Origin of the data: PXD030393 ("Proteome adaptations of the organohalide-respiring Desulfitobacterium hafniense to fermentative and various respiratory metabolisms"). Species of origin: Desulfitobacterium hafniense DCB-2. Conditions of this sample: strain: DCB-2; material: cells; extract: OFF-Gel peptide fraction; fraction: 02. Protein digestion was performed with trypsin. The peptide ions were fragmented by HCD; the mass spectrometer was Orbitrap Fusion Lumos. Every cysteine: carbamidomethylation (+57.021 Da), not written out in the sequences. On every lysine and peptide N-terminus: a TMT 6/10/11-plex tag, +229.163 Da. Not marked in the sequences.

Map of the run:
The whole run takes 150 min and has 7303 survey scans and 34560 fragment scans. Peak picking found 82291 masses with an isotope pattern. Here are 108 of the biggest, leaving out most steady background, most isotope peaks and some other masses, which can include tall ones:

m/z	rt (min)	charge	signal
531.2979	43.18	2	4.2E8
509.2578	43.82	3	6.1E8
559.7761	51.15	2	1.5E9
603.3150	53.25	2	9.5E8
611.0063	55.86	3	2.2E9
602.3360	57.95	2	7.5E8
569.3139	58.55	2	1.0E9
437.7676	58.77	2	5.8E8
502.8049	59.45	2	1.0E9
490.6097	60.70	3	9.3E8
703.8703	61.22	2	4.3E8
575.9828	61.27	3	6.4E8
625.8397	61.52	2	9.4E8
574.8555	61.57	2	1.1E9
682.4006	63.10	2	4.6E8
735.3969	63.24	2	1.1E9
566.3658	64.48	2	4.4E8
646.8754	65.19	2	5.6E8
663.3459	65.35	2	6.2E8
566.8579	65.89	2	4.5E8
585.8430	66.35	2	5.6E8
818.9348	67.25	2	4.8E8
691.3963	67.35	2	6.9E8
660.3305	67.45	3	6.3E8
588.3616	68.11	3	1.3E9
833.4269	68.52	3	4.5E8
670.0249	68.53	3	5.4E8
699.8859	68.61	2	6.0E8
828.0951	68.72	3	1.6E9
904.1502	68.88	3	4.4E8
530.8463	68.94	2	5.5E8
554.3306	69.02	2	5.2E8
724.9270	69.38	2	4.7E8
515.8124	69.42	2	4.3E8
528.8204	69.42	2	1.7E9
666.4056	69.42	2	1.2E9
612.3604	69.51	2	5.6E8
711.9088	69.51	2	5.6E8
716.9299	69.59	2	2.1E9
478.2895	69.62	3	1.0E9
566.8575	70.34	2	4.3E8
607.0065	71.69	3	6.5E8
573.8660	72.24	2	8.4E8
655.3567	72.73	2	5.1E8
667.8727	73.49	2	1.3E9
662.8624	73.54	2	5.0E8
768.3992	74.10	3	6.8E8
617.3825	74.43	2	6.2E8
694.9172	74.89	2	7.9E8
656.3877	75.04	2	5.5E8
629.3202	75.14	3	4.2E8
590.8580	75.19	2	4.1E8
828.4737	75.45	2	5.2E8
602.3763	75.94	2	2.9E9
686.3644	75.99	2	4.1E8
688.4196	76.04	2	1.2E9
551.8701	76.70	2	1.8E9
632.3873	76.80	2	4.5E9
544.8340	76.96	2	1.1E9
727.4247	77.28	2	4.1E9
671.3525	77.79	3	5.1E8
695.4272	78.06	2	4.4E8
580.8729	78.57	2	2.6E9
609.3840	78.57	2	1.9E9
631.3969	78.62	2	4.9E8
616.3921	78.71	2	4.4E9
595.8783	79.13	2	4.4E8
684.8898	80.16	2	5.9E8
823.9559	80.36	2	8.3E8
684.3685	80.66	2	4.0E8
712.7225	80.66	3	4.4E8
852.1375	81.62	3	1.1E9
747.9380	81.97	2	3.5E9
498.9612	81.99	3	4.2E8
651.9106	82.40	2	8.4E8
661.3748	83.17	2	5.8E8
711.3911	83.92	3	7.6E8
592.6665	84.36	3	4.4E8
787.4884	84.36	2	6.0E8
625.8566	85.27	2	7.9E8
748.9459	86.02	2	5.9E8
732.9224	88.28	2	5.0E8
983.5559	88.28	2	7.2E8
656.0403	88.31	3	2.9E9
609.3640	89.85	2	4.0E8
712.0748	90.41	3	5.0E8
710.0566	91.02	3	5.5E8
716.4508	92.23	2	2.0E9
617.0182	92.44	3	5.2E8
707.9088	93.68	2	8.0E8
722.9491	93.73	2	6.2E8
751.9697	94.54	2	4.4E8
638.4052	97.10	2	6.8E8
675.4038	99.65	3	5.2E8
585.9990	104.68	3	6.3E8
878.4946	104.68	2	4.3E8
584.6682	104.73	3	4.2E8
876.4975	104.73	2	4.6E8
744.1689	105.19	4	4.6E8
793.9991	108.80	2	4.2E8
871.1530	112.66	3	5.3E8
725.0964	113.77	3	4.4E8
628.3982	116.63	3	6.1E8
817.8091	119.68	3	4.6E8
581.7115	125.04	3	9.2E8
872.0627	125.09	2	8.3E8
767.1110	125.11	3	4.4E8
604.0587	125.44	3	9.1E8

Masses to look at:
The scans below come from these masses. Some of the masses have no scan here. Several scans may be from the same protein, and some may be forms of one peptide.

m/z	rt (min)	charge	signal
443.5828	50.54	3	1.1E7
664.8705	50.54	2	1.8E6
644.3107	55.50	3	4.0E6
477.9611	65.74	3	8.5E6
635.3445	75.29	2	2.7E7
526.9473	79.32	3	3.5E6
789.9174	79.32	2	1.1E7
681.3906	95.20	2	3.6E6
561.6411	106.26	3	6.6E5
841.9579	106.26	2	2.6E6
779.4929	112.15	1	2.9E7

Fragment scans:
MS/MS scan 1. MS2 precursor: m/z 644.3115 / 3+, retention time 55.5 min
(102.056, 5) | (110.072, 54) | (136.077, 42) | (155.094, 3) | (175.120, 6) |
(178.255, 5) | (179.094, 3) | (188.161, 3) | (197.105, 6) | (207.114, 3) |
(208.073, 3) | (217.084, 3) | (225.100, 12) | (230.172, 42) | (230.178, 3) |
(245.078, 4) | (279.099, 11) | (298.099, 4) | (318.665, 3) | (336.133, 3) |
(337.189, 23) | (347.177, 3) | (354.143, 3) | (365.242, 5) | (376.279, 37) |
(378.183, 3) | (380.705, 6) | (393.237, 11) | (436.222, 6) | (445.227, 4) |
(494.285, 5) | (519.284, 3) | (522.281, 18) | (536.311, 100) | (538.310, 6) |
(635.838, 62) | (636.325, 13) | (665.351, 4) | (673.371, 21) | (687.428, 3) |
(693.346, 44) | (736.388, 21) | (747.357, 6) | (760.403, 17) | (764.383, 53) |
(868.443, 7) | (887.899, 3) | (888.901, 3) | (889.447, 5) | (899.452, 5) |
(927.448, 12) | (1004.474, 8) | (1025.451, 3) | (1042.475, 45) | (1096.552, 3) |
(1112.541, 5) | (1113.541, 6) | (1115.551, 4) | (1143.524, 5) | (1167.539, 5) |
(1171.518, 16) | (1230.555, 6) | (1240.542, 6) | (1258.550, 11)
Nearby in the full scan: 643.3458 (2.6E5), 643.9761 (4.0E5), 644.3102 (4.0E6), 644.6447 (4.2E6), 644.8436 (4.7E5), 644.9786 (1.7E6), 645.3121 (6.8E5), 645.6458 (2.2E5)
Peaks accounted for:
376.28 → y1
536.31 → y2
673.37 → y3
337.19 → y3++
760.40 → y4
380.71 → y4++
889.45 → y5
445.23 → y5++
1004.47 → y6
1167.54 → y7
393.24 → b1
522.28 → b2
636.33 → b3
693.35 → b4
764.38 → b5
927.45 → b6
1042.48 → b7
1171.52 → b8
1258.55 → b9
519.28 → y2-NH3
436.22 → y5-H2O++
747.36 → b5-NH3
1025.45 → b7-NH3
1240.54 → b9-H2O
365.24 → a1
494.29 → a2
665.35 → a4
736.39 → a5
899.45 → a6
1143.52 → a8
1230.56 → a9
197.11 → int SH-CO
217.08 → int ES
225.10 → int SH
245.08 → int DE
279.10 → int YD
298.10 → int HC
336.13 → int ESH-H2O
354.14 → int ESH
102.06 → immonium E
110.07 → immonium H
136.08 → immonium Y
230.17 → intact tag
Proposed sequence: YENGAYDESHCK - 0.99

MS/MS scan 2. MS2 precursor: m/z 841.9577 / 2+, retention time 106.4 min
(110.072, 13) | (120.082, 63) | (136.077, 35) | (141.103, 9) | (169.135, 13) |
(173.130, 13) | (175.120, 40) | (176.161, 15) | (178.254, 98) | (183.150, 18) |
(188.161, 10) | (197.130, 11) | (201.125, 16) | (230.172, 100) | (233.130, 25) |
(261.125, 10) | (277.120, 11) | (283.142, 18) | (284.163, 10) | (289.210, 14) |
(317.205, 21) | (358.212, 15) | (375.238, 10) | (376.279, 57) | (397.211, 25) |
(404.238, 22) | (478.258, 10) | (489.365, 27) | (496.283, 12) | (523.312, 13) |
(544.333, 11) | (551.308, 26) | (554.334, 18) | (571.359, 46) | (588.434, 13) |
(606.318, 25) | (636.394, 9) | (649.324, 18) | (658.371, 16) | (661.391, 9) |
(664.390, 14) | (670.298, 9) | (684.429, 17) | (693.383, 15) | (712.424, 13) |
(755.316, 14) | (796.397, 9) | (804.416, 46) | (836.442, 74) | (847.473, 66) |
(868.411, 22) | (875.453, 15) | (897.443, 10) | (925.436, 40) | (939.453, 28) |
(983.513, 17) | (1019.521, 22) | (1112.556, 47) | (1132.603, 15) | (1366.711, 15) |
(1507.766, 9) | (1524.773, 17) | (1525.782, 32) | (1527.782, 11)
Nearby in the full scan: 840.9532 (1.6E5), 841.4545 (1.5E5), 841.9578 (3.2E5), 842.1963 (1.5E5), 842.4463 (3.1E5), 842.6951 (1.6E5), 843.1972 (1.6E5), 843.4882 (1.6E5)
Peaks accounted for:
175.12 → y1
375.24 → y3
571.36 → y5
847.47 → y7
1019.52 → y9
1132.60 → y10
1366.71 → y12
317.21 → b1
404.24 → b2
551.31 → b3
664.39 → b4
836.44 → b6
983.51 → b7
1112.56 → b8
358.21 → y3-NH3
554.33 → y5-NH3
289.21 → a1
523.31 → a3
636.39 → a4
284.16 → int PVS
120.08 → immonium F
230.17 → intact tag
Proposed sequence: SSFLGDFEPVSIR - 0.99

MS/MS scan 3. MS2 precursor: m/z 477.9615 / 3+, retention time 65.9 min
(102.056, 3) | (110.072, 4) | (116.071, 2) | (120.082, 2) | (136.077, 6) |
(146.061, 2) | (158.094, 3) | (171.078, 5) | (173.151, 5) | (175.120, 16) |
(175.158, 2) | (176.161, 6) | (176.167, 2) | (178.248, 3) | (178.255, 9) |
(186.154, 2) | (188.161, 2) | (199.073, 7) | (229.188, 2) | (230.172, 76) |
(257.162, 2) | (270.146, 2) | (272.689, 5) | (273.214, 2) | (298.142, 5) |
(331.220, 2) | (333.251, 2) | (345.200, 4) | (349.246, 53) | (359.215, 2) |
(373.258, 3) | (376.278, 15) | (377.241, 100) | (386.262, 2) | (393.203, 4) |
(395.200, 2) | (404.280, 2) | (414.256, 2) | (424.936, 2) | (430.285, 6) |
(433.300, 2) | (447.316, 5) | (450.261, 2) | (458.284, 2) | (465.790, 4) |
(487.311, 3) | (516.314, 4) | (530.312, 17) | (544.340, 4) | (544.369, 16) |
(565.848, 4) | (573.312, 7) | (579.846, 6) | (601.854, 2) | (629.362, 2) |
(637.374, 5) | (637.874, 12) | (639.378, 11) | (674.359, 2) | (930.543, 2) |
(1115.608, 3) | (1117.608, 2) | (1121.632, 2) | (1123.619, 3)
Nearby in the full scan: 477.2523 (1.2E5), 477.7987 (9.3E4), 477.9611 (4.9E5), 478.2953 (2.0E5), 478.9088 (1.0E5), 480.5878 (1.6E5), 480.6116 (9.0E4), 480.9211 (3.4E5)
Peaks accounted for:
175.12 → y1
373.26 → y3
430.29 → y5++
544.34 → y7++
345.20 → b1
458.28 → b2
573.31 → b3
465.79 → b4++
530.31 → b5++
579.85 → b6++
158.09 → y1-NH3
257.16 → y2-NH3
102.06 → immonium E
230.17 → intact tag
Proposed sequence: DLDKEVVR - 0.90

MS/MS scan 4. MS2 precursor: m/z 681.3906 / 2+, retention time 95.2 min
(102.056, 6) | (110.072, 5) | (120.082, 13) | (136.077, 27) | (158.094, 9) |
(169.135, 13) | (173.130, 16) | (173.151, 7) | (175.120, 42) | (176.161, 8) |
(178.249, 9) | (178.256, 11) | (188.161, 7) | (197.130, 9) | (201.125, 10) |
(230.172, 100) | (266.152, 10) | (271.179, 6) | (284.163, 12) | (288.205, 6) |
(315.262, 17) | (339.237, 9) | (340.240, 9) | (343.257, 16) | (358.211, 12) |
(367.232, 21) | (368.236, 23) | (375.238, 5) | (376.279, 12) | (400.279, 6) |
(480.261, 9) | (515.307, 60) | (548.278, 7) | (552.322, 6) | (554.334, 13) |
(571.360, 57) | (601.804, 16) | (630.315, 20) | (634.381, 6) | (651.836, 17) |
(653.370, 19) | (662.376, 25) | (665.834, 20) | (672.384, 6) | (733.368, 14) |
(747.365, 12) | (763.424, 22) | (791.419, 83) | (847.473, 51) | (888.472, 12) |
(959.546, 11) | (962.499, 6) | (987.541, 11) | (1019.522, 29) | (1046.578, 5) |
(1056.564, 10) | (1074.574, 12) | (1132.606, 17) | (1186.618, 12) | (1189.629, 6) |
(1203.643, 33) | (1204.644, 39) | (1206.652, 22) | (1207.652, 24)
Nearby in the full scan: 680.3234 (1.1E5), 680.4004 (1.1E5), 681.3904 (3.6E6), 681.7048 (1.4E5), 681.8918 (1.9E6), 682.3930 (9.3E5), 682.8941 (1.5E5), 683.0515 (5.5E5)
Compared with scan 2, the neutral mass is about 321.13 Da lighter. Shared peaks include scan 2's y1, y3, y5, y7 and y9. Moved by the same mass: scan 2's b4 to 343.26 (b1 here), b6 to 515.31 (b3 here), b7 to 662.38 (b4 here), b8 to 791.42 (b5 here).
Peaks accounted for:
175.12 → y1
288.21 → y2
375.24 → y3
571.36 → y5
847.47 → y7
962.50 → y8
1019.52 → y9
343.26 → b1
400.28 → b2
515.31 → b3
662.38 → b4
791.42 → b5
888.47 → b6
987.54 → b7
1074.57 → b8
158.09 → y1-NH3
271.18 → y2-NH3
358.21 → y3-NH3
554.33 → y5-NH3
1056.56 → b8-H2O
315.26 → a1
634.38 → a4
763.42 → a5
959.55 → a7
1046.58 → a8
672.38 → precursor-H2O++
169.14 → int PV-CO
173.13 → int SI-CO
197.13 → int PV
201.13 → int SI
266.15 → int PVS-H2O
284.16 → int PVS
102.06 → immonium E
120.08 → immonium F
230.17 → intact tag
Proposed sequence: LGDFEPVSIR - 0.99

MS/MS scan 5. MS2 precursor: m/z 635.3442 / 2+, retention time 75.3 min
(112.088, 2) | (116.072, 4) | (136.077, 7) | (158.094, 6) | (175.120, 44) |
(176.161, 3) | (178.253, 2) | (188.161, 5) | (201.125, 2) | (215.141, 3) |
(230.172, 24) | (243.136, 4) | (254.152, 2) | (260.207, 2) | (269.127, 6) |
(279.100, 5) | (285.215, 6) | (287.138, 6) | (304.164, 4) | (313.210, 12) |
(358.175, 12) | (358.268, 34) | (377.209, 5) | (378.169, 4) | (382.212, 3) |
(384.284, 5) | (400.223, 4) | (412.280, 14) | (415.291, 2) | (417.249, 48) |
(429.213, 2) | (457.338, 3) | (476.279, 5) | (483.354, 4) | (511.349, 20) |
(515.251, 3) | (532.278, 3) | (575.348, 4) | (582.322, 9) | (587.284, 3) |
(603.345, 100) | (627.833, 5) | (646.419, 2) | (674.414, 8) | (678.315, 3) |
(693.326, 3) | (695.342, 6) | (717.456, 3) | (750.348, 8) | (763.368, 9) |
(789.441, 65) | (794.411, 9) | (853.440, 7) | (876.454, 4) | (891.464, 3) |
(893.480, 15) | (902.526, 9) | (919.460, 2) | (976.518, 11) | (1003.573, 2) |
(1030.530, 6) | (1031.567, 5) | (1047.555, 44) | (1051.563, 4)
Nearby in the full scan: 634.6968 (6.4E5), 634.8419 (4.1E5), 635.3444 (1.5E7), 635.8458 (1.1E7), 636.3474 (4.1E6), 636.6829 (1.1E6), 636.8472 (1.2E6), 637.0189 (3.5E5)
Peaks accounted for:
175.12 → y1
304.16 → y2
417.25 → y3
532.28 → y4
695.34 → y5
794.41 → y6
893.48 → y7
377.21 → b1
476.28 → b2
575.35 → b3
853.44 → b5
158.09 → y1-NH3
287.14 → y2-NH3
400.22 → y3-NH3
515.25 → y4-NH3
678.32 → y5-NH3
876.45 → y7-NH3
412.28 → b2-CH4SO
511.35 → b3-CH4SO
674.41 → b4-CH4SO
789.44 → b5-CH4SO
902.53 → b6-CH4SO
1031.57 → b7-CH4SO
603.35 → precursor-CH4SO++
378.17 → int VYD
112.09 → immonium R-NH3
136.08 → immonium Y
230.17 → intact tag
Proposed sequence: M(ox)VVYDLER - 0.99

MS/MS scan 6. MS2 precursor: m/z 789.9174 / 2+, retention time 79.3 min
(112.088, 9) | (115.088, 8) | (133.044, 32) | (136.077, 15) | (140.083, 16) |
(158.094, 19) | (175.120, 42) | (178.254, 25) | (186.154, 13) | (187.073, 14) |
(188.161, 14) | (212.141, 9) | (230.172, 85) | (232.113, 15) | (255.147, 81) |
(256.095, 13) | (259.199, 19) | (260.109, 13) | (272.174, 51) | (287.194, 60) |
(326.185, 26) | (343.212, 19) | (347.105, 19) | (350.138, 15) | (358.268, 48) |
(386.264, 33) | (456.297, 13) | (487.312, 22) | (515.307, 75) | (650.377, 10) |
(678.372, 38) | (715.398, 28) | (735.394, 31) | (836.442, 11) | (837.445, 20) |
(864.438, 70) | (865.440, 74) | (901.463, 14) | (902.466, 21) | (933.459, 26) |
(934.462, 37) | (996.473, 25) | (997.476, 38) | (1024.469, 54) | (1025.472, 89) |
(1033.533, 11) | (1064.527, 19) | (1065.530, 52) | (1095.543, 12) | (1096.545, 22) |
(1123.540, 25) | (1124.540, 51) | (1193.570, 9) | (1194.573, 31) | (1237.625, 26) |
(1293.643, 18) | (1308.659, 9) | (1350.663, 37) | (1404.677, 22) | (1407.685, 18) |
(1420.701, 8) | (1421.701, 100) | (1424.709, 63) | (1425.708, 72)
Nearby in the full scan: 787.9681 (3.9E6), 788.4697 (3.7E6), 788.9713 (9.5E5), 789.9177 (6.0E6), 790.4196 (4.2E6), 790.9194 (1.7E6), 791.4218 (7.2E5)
Peaks accounted for:
175.12 → y1
272.17 → y2
343.21 → y3
456.30 → y4
715.40 → y6
901.46 → y8
1064.53 → y9
1193.57 → y10
287.19 → b1
386.26 → b2
515.31 → b3
678.37 → b4
735.39 → b5
864.44 → b6
1024.47 → b7
1123.54 → b8
158.09 → y1-NH3
255.15 → y2-NH3
326.19 → y3-NH3
259.20 → a1
358.27 → a2
487.31 → a3
650.38 → a4
836.44 → a6
996.47 → a7
1095.54 → a8
187.07 → int GE
232.11 → int CV-CO
260.11 → int CV
347.11 → int GEC
350.14 → int EYG
112.09 → immonium R-NH3
133.04 → immonium C(cam)
136.08 → immonium Y
230.17 → intact tag
865.44 → b6 13C
Proposed sequence: GVEYGECVLAPR - 0.99

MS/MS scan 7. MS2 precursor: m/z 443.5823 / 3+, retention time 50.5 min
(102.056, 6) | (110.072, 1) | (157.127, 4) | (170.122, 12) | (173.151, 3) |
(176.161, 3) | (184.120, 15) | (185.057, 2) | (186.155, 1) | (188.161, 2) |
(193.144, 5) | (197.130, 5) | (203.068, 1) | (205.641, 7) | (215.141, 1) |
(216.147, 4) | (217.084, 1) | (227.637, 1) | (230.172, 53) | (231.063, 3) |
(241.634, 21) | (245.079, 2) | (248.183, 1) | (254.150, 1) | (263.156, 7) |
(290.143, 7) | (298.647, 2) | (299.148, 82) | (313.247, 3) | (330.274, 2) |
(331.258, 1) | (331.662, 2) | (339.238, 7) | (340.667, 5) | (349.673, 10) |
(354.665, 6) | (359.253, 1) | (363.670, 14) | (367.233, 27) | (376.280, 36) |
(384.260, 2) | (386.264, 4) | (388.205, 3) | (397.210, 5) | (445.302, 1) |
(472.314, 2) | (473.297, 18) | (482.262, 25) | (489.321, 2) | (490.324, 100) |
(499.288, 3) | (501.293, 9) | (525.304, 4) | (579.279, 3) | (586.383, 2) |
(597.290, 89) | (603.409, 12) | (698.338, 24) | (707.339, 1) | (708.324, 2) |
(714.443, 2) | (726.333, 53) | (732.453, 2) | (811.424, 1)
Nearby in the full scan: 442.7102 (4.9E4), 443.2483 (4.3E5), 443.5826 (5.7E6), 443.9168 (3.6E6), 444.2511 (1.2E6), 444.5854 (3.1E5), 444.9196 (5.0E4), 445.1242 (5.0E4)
Peaks accounted for:
376.28 → y1
490.32 → y2
603.41 → y3
732.45 → y4
367.23 → b1
184.12 → b1++
482.26 → b2
241.63 → b2++
597.29 → b3
299.15 → b3++
726.33 → b4
363.67 → b4++
359.25 → y1-NH3
472.31 → y2-H2O
473.30 → y2-NH3
586.38 → y3-NH3
714.44 → y4-H2O
579.28 → b3-H2O
290.14 → b3-H2O++
708.32 → b4-H2O
354.67 → b4-H2O++
339.24 → a1
698.34 → a4
203.07 → int DD-CO
217.08 → int DE-CO
231.06 → int DD
245.08 → int DE
102.06 → immonium E
110.07 → immonium H
230.17 → intact tag
Proposed sequence: HDDEINK - 0.99

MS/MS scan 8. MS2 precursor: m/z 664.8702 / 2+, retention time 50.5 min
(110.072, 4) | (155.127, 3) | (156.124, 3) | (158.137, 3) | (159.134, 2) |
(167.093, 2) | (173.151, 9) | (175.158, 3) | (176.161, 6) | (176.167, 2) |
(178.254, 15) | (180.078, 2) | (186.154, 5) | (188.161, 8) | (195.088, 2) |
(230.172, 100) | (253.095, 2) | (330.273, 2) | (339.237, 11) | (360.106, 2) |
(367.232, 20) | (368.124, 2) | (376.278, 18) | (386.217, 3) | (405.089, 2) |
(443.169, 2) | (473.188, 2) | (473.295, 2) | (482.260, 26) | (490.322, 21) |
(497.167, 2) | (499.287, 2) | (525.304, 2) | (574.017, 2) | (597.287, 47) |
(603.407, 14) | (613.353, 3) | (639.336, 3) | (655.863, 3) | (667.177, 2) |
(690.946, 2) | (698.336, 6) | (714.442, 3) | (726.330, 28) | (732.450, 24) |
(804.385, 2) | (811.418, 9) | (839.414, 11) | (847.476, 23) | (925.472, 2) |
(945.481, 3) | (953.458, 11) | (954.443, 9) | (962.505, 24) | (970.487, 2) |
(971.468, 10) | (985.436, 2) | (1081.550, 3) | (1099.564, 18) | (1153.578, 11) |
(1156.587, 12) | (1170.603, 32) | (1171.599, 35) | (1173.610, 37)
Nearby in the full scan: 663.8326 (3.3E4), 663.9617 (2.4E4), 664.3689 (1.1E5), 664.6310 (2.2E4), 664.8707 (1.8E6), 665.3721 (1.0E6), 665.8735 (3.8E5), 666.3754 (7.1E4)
Same neutral mass as scan 7, at another charge and at about the same time. Shared peaks include scan 7's b1, b2, b3, b4, y1, y2, y3 and y4.
Peaks accounted for:
376.28 → y1
490.32 → y2
603.41 → y3
732.45 → y4
847.48 → y5
962.51 → y6
367.23 → b1
482.26 → b2
597.29 → b3
726.33 → b4
839.41 → b5
953.46 → b6
473.30 → y2-NH3
714.44 → y4-H2O
945.48 → y6-NH3
339.24 → a1
698.34 → a4
811.42 → a5
655.86 → precursor-H2O++
360.11 → int DDE
473.19 → int DDEI
110.07 → immonium H
230.17 → intact tag
Proposed sequence: HDDEINK - 0.99

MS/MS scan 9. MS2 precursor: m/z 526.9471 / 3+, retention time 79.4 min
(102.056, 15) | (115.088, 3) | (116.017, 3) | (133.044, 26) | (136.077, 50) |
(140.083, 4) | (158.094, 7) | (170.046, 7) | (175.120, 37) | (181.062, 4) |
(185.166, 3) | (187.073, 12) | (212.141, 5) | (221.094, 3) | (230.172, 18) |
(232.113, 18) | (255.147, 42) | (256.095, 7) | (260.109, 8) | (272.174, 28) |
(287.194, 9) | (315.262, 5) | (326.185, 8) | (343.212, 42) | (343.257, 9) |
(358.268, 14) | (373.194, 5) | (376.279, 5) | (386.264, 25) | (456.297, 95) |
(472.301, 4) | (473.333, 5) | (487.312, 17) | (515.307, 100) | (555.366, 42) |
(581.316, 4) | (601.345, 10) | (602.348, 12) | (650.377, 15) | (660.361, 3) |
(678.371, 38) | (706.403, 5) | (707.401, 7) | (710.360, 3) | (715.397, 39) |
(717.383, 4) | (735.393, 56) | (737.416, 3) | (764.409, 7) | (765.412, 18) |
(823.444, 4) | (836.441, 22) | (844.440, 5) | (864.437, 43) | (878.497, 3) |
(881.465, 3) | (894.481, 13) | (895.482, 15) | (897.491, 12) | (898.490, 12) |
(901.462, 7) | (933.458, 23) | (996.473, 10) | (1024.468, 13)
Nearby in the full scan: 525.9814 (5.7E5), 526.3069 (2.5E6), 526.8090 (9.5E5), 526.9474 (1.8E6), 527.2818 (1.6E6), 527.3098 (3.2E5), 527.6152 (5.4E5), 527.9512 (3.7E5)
Same neutral mass as scan 6, at another charge and at about the same time. Shared peaks include that scan's b6, b7, y1, y2, y3, y4, y6 and y8.
Peaks accounted for:
175.12 → y1
272.17 → y2
343.21 → y3
456.30 → y4
555.37 → y5
715.40 → y6
844.44 → y7
901.46 → y8
287.19 → b1
386.26 → b2
515.31 → b3
678.37 → b4
735.39 → b5
864.44 → b6
1024.47 → b7
158.09 → y1-NH3
255.15 → y2-NH3
326.19 → y3-NH3
660.36 → b4-H2O
717.38 → b5-H2O
358.27 → a2
487.31 → a3
650.38 → a4
707.40 → a5
836.44 → a6
996.47 → a7
187.07 → int GE
221.09 → int YG
232.11 → int CV-CO
260.11 → int CV
373.19 → int CVL
102.06 → immonium E
133.04 → immonium C(cam)
136.08 → immonium Y
230.17 → intact tag
Proposed sequence: GVEYGECVLAPR - 0.99

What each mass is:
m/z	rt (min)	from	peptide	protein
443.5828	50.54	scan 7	HDDEINK	Uncharacterized protein (B8FWC7)
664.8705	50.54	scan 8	HDDEINK	Uncharacterized protein (B8FWC7)
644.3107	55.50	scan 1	YENGAYDESHCK	PSP1 domain protein (B8FY26)
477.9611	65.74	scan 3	DLDKEVVR	Uncharacterized protein (B8FWC7)
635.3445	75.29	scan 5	M(ox)VVYDLER	Transcriptional regulator, Crp/Fnr family (B8FVZ2)
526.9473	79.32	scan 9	GVEYGECVLAPR	PSP1 domain protein (B8FY26)
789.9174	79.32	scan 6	GVEYGECVLAPR	PSP1 domain protein (B8FY26)
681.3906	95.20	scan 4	LGDFEPVSIR	PSP1 domain protein (B8FY26)
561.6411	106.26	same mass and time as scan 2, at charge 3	SSFLGDFEPVSIR	PSP1 domain protein (B8FY26)
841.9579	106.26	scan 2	SSFLGDFEPVSIR	PSP1 domain protein (B8FY26)
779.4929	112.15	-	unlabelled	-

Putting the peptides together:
- Scans 1, 2, 4, 6 and 9: 4 peptides of PSP1 domain protein (Dhaf_0062, B8FY26). These scans cover residues 38-49, 168-180 and 207-218 of its 282 residues.
- Scans 3, 7 and 8: 2 peptides of Uncharacterized protein (Dhaf_2713, B8FWC7). These scans cover residues 52-66 of its 70 residues.